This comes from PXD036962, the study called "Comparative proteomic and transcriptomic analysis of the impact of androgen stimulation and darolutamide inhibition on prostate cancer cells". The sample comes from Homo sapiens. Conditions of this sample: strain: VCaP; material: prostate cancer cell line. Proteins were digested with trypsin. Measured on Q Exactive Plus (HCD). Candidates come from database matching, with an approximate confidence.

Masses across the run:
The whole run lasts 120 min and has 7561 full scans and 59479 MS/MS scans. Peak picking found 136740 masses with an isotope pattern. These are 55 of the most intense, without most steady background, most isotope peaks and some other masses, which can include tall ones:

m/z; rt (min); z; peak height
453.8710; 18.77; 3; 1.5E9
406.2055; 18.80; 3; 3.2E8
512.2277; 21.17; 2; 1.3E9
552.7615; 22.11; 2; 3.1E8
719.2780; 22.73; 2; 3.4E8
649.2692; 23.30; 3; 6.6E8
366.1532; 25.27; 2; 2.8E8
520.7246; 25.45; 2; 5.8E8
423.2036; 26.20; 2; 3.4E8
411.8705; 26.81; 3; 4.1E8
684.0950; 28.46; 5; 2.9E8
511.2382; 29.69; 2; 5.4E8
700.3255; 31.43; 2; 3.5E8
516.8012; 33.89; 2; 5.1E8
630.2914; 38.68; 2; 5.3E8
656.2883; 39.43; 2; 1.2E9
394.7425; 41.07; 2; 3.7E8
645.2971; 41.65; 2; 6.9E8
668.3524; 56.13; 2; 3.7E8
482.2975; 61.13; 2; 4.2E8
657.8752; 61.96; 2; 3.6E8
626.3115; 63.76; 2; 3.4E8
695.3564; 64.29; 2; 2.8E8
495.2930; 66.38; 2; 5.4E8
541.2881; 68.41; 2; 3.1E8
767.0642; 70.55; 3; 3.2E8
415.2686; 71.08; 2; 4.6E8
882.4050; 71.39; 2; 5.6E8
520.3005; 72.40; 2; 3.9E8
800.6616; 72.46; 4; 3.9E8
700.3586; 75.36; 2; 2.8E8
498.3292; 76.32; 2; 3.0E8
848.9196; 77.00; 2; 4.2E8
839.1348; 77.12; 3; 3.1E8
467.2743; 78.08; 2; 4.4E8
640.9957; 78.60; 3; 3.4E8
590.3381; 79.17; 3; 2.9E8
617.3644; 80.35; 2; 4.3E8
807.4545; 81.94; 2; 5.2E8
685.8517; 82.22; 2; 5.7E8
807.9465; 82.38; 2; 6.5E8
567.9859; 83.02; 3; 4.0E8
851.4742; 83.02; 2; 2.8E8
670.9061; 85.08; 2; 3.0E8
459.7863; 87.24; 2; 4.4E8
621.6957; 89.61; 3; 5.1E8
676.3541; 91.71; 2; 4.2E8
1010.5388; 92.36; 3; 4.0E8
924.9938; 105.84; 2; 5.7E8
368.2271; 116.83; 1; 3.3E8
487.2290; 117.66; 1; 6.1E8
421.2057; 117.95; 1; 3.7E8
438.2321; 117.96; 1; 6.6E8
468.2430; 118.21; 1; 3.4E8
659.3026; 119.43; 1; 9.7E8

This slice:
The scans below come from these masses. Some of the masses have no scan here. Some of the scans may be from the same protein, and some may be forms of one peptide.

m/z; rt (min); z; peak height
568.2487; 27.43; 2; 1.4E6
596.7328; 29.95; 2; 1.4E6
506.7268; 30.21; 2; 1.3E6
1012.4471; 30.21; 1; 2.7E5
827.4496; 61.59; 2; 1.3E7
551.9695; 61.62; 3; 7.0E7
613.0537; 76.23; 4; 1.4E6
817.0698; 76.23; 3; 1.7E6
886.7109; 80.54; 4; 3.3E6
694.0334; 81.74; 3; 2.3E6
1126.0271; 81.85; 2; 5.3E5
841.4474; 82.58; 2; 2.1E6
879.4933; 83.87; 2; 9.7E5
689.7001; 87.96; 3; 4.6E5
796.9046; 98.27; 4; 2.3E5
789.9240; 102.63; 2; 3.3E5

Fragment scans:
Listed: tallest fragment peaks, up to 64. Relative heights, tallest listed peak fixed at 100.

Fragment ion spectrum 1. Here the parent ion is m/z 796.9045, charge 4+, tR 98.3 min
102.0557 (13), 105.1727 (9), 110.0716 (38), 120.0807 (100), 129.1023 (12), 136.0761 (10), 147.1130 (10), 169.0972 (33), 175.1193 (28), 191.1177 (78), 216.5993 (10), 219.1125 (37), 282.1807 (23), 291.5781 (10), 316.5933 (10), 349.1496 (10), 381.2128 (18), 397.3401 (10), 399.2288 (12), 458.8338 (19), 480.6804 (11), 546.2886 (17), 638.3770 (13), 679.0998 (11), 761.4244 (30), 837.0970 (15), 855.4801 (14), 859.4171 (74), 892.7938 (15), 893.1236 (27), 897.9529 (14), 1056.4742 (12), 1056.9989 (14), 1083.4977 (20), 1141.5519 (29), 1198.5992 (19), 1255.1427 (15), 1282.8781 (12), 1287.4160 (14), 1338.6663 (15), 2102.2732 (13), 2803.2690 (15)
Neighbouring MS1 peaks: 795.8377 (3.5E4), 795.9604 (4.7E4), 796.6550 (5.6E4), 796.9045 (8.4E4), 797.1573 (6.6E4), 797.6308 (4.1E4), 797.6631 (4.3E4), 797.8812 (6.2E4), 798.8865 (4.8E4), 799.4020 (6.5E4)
Assignments: 120.0807 imm F; 191.1177 a2; 859.4171 y7; 110.0716 imm H; 219.1125 b2; 169.0972 PA internal; 1141.5519 y20++; 175.1193 y1; 893.1236 y24+++ 13C; 282.1807 PAL internal; 1083.4977 y9; 546.2886 y4; 892.7938 y24+++; 897.9529 y15++; 102.0557 imm E
Peptide call: AFTSTPALLGLMADRLEALESHPTDELER at M+1
Conf.: highly likely, 90%
Protein: Ral guanine nucleotide dissociation stimulator-like 2 (RGL2, O15211)

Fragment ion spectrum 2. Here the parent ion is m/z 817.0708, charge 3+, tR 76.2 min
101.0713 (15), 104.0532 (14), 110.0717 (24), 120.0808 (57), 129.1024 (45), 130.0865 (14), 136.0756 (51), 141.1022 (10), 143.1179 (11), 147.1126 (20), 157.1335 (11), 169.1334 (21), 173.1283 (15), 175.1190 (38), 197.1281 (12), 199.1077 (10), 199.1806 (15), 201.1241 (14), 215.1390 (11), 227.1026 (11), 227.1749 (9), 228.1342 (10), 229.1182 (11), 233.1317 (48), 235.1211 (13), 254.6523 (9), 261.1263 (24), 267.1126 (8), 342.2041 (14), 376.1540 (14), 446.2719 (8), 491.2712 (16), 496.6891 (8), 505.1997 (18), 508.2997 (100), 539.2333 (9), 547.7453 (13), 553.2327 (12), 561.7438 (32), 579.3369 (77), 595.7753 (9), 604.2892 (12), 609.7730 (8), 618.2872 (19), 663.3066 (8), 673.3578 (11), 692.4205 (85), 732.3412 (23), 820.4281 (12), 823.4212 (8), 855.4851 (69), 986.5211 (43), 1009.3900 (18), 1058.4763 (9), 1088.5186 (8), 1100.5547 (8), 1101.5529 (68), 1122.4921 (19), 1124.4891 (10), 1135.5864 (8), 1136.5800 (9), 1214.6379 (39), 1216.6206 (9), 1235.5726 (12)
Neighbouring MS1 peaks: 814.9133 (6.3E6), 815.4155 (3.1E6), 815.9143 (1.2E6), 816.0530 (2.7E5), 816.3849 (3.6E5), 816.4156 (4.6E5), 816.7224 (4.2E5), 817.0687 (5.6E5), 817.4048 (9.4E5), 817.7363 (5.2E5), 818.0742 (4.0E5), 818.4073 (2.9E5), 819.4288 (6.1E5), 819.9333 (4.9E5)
Assignments: 508.2997 y4; 692.4205 y6; 579.3369 y5; 855.4851 y7; 1101.5529 y9; 136.0756 imm Y; 233.1317 a2; 986.5211 y8; 1214.6379 y10; 175.1190 y1; 561.7438 b9++; 110.0717 imm H; 261.1263 b2; 732.3412 b12++; 618.2872 b10++; 1122.4921 b9; 505.1997 b4; 1009.3900 b8; 491.2712 y4-NH3; 199.1806 LL-CO internal; 104.0532 imm M; 201.1241 LD-CO internal; 342.2041 LLD internal; 376.1540 b3; 235.1211 PH internal; 1235.5726 b10; 197.1281 b2-CH4SO; 553.2327 b9-NH3++; 229.1182 LD internal; 228.1342 NL internal; 227.1749 LL internal; 254.6523 y4++; 1058.4763 b9-CH4SO; 1088.5186 b18++; 609.7730 b10-NH3++; 496.6891 b8-NH3++
Peptide call: M[Oxidation]LDEM[Oxidation]KDNLLLDMYLAPHVR
Conf.: almost certain, 99%
Protein: COP9 signalosome complex subunit 1 (GPS1, Q13098)

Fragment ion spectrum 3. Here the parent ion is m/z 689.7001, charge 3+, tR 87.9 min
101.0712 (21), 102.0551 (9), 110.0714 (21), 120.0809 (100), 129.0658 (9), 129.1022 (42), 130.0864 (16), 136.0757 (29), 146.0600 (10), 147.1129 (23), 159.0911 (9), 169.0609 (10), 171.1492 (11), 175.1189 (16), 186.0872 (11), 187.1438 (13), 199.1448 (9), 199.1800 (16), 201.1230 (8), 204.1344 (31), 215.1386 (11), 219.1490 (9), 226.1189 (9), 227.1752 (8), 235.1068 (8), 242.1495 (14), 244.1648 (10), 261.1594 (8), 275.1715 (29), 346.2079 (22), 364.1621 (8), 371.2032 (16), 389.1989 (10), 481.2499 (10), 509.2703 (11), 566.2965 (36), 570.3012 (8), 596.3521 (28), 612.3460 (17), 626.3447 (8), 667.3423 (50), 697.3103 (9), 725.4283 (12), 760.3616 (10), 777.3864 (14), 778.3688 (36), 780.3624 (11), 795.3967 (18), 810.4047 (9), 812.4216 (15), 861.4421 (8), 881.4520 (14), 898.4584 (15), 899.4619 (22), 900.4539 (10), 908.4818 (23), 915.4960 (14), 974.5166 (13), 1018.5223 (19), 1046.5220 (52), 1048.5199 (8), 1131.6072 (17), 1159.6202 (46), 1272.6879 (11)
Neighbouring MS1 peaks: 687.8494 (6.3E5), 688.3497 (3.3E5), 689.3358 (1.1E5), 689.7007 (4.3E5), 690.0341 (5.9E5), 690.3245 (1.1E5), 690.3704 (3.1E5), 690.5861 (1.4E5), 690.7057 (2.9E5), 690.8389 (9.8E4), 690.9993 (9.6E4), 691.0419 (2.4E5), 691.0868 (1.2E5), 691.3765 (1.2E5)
Assignments: 120.0809 imm F; 1046.5220 b9; 667.3423 y7; 1159.6202 b10; 129.1022 y1-H2O; 778.3688 y8-NH3; 566.2965 y6; 204.1344 y2; 136.0757 imm Y; 275.1715 y3; 147.1129 y1; 908.4818 y9; 346.2079 y4; 899.4619 b8; 101.0712 imm Q; 795.3967 y8; 1131.6072 a10; 199.1800 LL-CO internal; 130.0864 y1-NH3; 812.4216 b7; 777.3864 y8-H2O; 242.1495 QL internal; 881.4520 b8-H2O; 1272.6879 b11; 186.0872 b2; 509.2703 y5; 169.0609 b2-NH3; 389.1989 y8-H2O++; 102.0551 imm E; 129.0658 AG internal; 227.1752 LL internal; 570.3012 b5; 235.1068 SF internal; 261.1594 FL internal; 861.4421 b15++
Peptide call: GQLDRLESFLLQTGYAAGK
Conf.: almost certain, 99%
Protein: Ral guanine nucleotide dissociation stimulator-like 2 (RGL2, O15211)

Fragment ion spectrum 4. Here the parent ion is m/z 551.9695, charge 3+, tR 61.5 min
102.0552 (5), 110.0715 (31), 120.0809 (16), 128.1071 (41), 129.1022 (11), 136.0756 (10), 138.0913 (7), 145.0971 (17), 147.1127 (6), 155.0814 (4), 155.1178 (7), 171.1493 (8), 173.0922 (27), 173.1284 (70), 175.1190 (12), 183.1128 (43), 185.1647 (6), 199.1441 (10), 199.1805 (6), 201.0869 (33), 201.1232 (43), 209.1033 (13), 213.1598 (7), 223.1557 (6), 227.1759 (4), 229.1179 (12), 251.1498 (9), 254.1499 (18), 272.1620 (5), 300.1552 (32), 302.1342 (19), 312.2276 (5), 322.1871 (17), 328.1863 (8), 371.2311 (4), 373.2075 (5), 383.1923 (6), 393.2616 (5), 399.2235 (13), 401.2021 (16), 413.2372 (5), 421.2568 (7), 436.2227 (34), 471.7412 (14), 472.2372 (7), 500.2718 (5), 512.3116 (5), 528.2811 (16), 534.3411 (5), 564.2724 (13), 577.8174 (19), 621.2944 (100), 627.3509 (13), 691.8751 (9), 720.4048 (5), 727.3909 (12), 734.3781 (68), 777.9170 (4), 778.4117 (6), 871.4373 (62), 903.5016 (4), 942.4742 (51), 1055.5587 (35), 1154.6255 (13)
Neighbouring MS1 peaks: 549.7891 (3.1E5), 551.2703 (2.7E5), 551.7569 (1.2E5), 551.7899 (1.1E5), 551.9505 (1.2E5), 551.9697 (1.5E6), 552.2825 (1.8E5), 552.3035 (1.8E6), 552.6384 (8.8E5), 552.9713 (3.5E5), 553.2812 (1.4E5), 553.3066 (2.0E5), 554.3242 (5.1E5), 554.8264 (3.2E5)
Assignments: 621.2944 y7; 173.1284 a2; 734.3781 y8; 871.4373 y9; 942.4742 y10; 183.1128 b2-H2O; 201.1232 b2; 1055.5587 y11; 436.2227 y9++; 201.0869 AE internal; 300.1552 AEV internal; 110.0715 imm H; 173.0922 TA internal; 302.1342 TAE internal; 577.8174 y12++; 254.1499 b3-H2O; 145.0971 TA-CO internal; 322.1871 LAH internal; 528.2811 y11++; 401.2021 b4; 471.7412 y10++; 1154.6255 y12; 627.3509 y13++; 209.1033 AH internal; 564.2724 y6; 399.2235 AEVV internal; 229.1179 EV internal; 175.1190 y1; 727.3909 y15++; 199.1441 VV internal; 691.8751 y14++; 251.1498 HL internal; 328.1863 EVV internal; 171.1493 VV-CO internal; 213.1598 VL internal; 421.2568 VLAH internal; 223.1557 HL-CO internal; 185.1647 VL-CO internal; 778.4117 y16++ 13C; 383.1923 b4-H2O; 272.1620 b3; 373.2075 a4; 102.0552 imm E; 500.2718 b5; 312.2276 VVL internal; 777.9170 y16++; 155.0814 TA-H2O internal
Peptide call: VTAEVVLAHLGGGSTSR
Conf.: almost certain, 99%
Protein: Dolichyl-diphosphooligosaccharide--protein glycosyltransferase subunit 1 (RPN1, P04843)

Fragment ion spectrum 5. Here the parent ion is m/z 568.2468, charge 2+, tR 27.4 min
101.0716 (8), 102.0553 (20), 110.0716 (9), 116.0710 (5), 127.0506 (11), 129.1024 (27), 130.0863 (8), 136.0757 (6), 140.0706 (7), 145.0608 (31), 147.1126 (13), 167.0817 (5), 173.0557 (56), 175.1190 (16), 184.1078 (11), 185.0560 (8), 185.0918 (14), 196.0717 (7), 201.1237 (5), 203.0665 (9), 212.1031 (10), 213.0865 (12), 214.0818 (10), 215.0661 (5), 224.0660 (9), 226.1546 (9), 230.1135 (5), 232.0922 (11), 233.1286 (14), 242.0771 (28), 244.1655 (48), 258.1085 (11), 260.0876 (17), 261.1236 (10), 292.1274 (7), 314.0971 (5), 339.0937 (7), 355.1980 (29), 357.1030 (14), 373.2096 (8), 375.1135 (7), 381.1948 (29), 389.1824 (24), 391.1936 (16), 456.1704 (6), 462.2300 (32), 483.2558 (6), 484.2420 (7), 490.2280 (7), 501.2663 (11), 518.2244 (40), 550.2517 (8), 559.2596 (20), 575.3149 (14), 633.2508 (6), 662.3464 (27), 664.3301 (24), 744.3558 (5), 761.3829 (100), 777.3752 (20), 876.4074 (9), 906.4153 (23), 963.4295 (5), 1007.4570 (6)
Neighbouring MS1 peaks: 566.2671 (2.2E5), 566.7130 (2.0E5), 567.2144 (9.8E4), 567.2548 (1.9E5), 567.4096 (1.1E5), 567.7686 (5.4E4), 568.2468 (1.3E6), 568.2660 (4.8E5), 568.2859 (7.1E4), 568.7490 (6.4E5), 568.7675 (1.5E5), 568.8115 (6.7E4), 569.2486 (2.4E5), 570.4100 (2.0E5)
Assignments: 761.3829 y6; 173.0557 b2; 244.1655 y2; 518.2244 PYQE internal; 145.0608 a2; 381.1948 y6++; 355.1980 y3-H2O; 242.0771 b3-H2O; 129.1024 y1-H2O; 389.1824 PYQ internal; 664.3301 y5; 102.0553 imm E; 260.0876 b3; 357.1030 b4-H2O; 185.0918 DP-CO internal; 233.1286 PY-CO internal; 147.1126 y1; 213.0865 DP internal; 258.1085 QE internal; 501.2663 y4; 232.0922 a3; 261.1236 PY internal; 226.1546 y2-H2O; 203.0665 SD internal; 876.4074 y7; 185.0560 SD-H2O internal; 373.2096 y3; 130.0863 y1-NH3; 101.0716 imm Q; 292.1274 YQ internal; 484.2420 y4-NH3; 375.1135 b4; 136.0757 imm Y; 483.2558 y4-H2O; 230.1135 QE-CO internal; 744.3558 y6-NH3
Peptide call: DGSDPYQEPK
Conf.: almost certain, 99%
Protein: Ethanolamine-phosphate cytidylyltransferase (PCYT2, Q99447)

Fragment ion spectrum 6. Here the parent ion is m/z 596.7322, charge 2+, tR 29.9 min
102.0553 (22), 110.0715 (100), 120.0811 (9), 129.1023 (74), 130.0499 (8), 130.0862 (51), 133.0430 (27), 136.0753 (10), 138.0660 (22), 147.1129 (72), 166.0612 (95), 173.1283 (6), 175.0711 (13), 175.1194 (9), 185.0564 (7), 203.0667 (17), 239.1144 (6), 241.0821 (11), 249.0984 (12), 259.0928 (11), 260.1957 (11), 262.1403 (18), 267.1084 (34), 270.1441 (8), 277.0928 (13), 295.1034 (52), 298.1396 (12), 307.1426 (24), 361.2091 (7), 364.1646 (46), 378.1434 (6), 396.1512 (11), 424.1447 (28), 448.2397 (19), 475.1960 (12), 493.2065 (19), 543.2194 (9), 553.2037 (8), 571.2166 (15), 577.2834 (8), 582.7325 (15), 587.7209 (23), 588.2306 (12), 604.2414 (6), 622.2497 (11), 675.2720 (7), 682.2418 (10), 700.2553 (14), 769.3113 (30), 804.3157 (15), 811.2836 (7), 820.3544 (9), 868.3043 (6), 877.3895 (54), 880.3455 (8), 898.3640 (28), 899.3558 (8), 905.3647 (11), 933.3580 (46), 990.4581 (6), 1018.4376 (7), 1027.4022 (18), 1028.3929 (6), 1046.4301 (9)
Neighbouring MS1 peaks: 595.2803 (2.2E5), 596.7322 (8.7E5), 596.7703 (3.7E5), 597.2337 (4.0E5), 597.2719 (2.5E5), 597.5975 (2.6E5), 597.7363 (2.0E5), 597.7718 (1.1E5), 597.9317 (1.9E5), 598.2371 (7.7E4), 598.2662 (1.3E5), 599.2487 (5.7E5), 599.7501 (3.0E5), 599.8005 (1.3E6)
Assignments: 110.0715 imm H; 166.0612 b1; 129.1023 y1-H2O; 147.1129 y1; 295.1034 b2; 130.0862 y1-NH3; 364.1646 y3; 267.1084 a2; 769.3113 y6; 898.3640 y7; 424.1447 b3; 133.0430 imm C(cam); 307.1426 y2; 587.7209 precursor-H2O++; 138.0660 a1; 102.0553 imm E; 493.2065 y4; 1027.4022 y8; 571.2166 b4; 700.2553 b5; 277.0928 b2-H2O; 475.1960 y4-H2O; 259.0928 EE internal; 241.0821 EE-H2O internal; 396.1512 a3; 622.2497 y5; 682.2418 b5-H2O; 543.2194 a4; 120.0811 imm F; 880.3455 y7-H2O; 553.2037 b4-H2O; 811.2836 b6-H2O; 868.3043 b7-H2O; 604.2414 y5-H2O
Peptide call: [Formyl]-HEEFEEGC[Carbamidomethyl]K
Conf.: highly likely, 90%
Protein: Isoform 2 of Glyoxalase domain-containing protein 4 (GLOD4, Q9HC38-2) (or a close relative)

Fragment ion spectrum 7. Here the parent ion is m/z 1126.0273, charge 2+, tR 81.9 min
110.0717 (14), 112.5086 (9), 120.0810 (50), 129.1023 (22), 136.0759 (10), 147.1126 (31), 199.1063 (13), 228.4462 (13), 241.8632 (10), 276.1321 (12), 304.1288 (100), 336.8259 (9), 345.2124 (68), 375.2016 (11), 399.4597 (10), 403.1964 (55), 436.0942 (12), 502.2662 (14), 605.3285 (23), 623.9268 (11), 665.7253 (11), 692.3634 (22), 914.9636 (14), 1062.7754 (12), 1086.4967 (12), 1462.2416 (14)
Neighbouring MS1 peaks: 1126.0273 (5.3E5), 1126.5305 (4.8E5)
Assignments: 304.1288 b2; 345.2124 y3; 403.1964 b3; 120.0810 imm F; 147.1126 y1; 605.3285 y5; 129.1023 y1-H2O; 692.3634 y6; 502.2662 b4; 110.0717 imm H; 199.1063 PT internal; 1086.4967 b9; 276.1321 a2; 375.2016 a3; 136.0759 imm Y
Peptide call: [Formyl]-QFVVFEGNHYFYSPYPTK
Conf.: about even, 40%
Protein: Dolichyl-diphosphooligosaccharide--protein glycosyltransferase subunit 1 (RPN1, P04843), if the peptide is right

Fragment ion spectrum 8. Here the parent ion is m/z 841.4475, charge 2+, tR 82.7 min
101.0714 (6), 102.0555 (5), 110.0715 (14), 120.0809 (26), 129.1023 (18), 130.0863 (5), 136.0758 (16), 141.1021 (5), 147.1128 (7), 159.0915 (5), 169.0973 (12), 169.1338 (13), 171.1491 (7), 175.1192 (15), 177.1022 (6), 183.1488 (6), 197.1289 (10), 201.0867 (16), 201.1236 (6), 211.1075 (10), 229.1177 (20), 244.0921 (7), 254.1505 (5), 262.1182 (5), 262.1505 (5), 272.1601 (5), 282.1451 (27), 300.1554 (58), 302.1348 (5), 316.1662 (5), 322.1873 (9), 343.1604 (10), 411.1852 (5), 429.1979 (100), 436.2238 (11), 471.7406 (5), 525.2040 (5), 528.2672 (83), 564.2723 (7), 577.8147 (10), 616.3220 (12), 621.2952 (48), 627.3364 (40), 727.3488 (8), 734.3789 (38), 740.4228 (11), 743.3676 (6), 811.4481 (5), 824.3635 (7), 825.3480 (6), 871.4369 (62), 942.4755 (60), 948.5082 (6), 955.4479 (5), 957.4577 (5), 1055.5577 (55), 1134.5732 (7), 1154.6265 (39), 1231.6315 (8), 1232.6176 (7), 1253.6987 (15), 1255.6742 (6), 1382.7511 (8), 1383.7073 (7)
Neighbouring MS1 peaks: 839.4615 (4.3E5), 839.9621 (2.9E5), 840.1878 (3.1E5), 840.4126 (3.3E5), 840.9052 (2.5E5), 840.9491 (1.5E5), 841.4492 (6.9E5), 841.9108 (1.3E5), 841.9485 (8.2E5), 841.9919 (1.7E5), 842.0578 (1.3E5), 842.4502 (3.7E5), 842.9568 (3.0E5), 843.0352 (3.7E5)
Against scan 4, the neutral mass is about 27.99 Da heavier. The peaks in common include that scan's y8, y9, y9++, y10, y10++, y11, y12 and y12++. Shifted by that mass: that scan's b2 to 229.1177, b3 to 300.1554, b4 to 429.1979, b5 to 528.2672.
Assignments: 429.1979 b4; 528.2672 b5; 871.4369 y9; 942.4755 y10; 300.1554 b3; 1055.5577 y11; 621.2952 y7; 627.3364 b6; 1154.6265 y12; 734.3789 y8; 282.1451 b3-H2O; 229.1177 b2; 201.0867 AE internal; 1253.6987 y13; 175.1192 y1; 110.0715 imm H; 436.2238 y9++; 740.4228 b7; 211.1075 b2-H2O; 577.8147 y12++; 322.1873 LAH internal; 1382.7511 y14; 564.2723 y6; 201.1236 a2; 948.5082 b9; 302.1348 TAE internal; 411.1852 b4-H2O; 471.7406 y10++; 811.4481 b8; 102.0555 imm E; 262.1505 y2; 272.1601 a3
Peptide call: [Formyl]-VTAEVVLAHLGGGSTSR
Conf.: highly likely, 90%
Protein: Dolichyl-diphosphooligosaccharide--protein glycosyltransferase subunit 1 (RPN1, P04843)

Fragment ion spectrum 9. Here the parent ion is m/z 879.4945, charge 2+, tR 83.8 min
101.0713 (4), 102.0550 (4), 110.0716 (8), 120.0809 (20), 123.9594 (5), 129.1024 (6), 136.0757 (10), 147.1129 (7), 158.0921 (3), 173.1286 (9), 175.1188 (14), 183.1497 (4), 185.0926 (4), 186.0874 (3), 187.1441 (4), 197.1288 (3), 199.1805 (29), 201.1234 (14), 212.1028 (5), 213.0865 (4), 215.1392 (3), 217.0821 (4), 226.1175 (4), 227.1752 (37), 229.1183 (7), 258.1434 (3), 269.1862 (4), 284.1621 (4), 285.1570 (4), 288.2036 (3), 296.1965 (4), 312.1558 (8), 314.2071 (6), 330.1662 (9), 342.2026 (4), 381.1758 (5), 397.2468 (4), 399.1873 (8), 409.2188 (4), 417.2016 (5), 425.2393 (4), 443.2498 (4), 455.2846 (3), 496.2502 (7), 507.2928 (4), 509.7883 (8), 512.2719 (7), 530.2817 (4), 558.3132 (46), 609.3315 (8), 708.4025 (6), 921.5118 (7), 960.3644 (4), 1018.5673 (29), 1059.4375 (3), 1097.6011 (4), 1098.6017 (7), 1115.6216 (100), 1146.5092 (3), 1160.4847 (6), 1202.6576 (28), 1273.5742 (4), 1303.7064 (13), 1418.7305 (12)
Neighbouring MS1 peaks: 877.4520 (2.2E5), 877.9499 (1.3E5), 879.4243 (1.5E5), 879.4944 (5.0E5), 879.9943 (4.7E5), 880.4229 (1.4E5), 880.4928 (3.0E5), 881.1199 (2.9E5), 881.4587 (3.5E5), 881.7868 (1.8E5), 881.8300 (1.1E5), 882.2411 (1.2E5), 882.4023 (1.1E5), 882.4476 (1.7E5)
Assignments: 1115.6216 y11; 558.3132 y11++; 227.1752 b2; 1018.5673 y10; 199.1805 a2; 1202.6576 y12; 120.0809 imm F; 201.1234 LS internal; 175.1188 y1; 1303.7064 y13; 1418.7305 y14; 173.1286 LS-CO internal; 330.1662 LDT internal; 509.7883 y10++; 609.3315 y5; 312.1558 LDT-H2O internal; 1098.6017 y11-NH3; 496.2502 y4; 921.5118 y9; 229.1183 LD internal; 708.4025 y6; 212.1028 PGG internal; 342.2026 LLD internal; 217.0821 DT internal; 443.2498 LLDT internal; 1097.6011 y11-H2O; 507.2928 PPGGVV internal; 409.2188 y3; 185.0926 SP internal; 158.0921 y1-NH3; 455.2846 b4
Peptide call: LLLDTSPPGGVVLSSFR
Conf.: almost certain, 99%
Protein: Ral guanine nucleotide dissociation stimulator-like 2 (RGL2, O15211)

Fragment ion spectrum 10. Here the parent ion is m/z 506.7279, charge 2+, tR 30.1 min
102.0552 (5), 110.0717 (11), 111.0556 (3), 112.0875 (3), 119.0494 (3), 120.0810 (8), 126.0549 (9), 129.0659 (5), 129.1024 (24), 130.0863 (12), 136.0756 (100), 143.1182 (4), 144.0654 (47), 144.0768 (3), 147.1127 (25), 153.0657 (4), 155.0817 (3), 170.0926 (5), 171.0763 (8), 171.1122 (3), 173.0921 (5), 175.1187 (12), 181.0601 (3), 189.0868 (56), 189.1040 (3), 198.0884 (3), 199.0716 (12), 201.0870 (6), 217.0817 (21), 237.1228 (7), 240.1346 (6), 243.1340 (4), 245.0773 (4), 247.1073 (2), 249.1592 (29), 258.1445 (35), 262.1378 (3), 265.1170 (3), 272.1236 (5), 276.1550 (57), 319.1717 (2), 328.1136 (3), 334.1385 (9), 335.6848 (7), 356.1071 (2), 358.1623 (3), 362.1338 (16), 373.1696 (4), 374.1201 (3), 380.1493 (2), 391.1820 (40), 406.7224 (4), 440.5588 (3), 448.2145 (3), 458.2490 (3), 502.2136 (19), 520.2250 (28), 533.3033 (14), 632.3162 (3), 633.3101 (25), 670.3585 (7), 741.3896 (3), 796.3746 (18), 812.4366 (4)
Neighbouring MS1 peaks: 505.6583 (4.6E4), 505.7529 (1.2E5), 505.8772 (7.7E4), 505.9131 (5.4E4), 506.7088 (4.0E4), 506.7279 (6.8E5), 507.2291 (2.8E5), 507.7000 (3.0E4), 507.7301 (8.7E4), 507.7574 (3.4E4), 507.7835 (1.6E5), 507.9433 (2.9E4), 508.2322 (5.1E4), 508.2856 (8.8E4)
Assignments: 136.0756 imm Y; 276.1550 y2; 189.0868 a2; 391.1820 y3; 258.1445 y2-H2O; 520.2250 y4; 147.1127 y1; 633.3101 y5; 129.1024 y1-H2O; 217.0817 b2; 502.2136 y4-H2O; 796.3746 y6; 362.1338 b3-H2O; 130.0863 y1-NH3; 199.0716 b2-H2O; 237.1228 TY-CO internal; 102.0552 imm E; 243.1340 IE internal; 245.0773 EN[Deamidated] internal; 373.1696 y3-H2O; 358.1623 IEN[Deamidated] internal; 374.1201 EN[Deamidated]E internal; 265.1170 TY internal; 380.1493 b3; 247.1073 TY-H2O internal; 356.1071 EN[Deamidated]E-H2O internal
Peptide call: DTYIEN[Deamidated]EK
Conf.: almost certain, 99%
Protein: Dolichyl-diphosphooligosaccharide--protein glycosyltransferase subunit 1 (RPN1, P04843)

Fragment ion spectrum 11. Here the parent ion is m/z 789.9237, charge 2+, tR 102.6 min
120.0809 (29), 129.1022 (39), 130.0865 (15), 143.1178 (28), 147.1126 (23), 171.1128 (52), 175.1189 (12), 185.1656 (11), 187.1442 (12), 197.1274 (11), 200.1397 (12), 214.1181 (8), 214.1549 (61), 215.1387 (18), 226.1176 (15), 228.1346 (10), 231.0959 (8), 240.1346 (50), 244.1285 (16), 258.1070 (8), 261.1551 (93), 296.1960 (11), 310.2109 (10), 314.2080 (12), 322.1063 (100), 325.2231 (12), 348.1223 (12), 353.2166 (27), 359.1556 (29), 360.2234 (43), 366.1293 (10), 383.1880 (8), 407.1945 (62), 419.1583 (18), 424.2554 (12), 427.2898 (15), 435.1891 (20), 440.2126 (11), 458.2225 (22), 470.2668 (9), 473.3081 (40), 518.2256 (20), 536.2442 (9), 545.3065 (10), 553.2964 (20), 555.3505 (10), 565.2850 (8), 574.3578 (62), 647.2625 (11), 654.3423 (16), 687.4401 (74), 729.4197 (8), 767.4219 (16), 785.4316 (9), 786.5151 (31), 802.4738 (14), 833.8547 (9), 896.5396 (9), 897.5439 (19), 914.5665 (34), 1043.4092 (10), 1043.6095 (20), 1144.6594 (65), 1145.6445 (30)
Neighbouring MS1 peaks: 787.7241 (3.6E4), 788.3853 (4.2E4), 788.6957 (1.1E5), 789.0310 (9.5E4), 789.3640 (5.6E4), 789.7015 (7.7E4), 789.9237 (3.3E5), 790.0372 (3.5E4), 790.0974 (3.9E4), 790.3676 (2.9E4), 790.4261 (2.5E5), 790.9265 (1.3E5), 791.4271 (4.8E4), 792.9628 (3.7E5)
Assignments: 322.1063 b3; 261.1551 y2; 687.4401 y6; 1144.6594 y10; 407.1945 a4; 574.3578 y5; 171.1128 b2; 360.2234 y3; 473.3081 y4; 129.1022 y1-H2O; 914.5665 y8; 786.5151 y7; 359.1556 TEQ internal; 143.1178 a2; 147.1126 y1; 458.2225 TEQV internal; 518.2256 b5-H2O; 435.1891 b4; 1043.6095 y9; 897.5439 y8-NH3; 215.1387 IT internal; 244.1285 y2-NH3; 130.0865 y1-NH3; 427.2898 VLTL internal; 187.1442 IT-CO internal; 314.2080 VLT internal; 200.1397 QV-CO internal; 197.1274 IT-H2O internal; 296.1960 VLT-H2O internal; 647.2625 b6-H2O; 228.1346 QV internal; 536.2442 b5; 231.0959 TE internal; 258.1070 EQ internal; 214.1181 VN internal
Peptide call: VAC[Trioxidation]ITEQVLTLVNK
Conf.: highly likely, 90%
Protein: Dolichyl-diphosphooligosaccharide--protein glycosyltransferase subunit 1 (RPN1, P04843)

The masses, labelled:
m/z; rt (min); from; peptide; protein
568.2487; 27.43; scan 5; DGSDPYQEPK; PCYT2
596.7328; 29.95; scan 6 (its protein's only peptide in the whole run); [Formyl]-HEEFEEGC[Carbamidomethyl]K; GLOD4 (or a close relative) (rests on one peptide)
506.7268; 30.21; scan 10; DTYIEN[Deamidated]EK; RPN1
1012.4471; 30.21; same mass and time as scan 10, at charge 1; DTYIEN[Deamidated]EK; RPN1
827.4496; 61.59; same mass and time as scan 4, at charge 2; VTAEVVLAHLGGGSTSR; RPN1
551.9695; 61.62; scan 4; VTAEVVLAHLGGGSTSR; RPN1
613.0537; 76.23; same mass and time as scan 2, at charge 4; M[Oxidation]LDEM[Oxidation]KDNLLLDMYLAPHVR; GPS1
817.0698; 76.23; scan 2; M[Oxidation]LDEM[Oxidation]KDNLLLDMYLAPHVR; GPS1
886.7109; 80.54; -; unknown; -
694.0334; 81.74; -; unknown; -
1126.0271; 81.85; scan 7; [Formyl]-QFVVFEGNHYFYSPYPTK (only a guess); RPN1, if the peptide is right
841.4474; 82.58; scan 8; [Formyl]-VTAEVVLAHLGGGSTSR; RPN1
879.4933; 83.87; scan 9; LLLDTSPPGGVVLSSFR; RGL2
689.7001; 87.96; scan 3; GQLDRLESFLLQTGYAAGK; RGL2
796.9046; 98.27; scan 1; AFTSTPALLGLMADRLEALESHPTDELER at M+1; RGL2
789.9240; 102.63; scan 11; VAC[Trioxidation]ITEQVLTLVNK; RPN1

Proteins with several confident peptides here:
- Scans 1, 3 and 9: 3 peptides of Ral guanine nucleotide dissociation stimulator-like 2 (RGL2, O15211). These scans cover residues 8-24, 126-154 and 180-198 of its 777 residues.
- Scans 4, 8, 10 and 11: 3 peptides of Dolichyl-diphosphooligosaccharide--protein glycosyltransferase subunit 1 (RPN1, P04843). These scans cover residues 49-65, 475-488 and 580-587 of its 607 residues. Scan 7 may belong here too.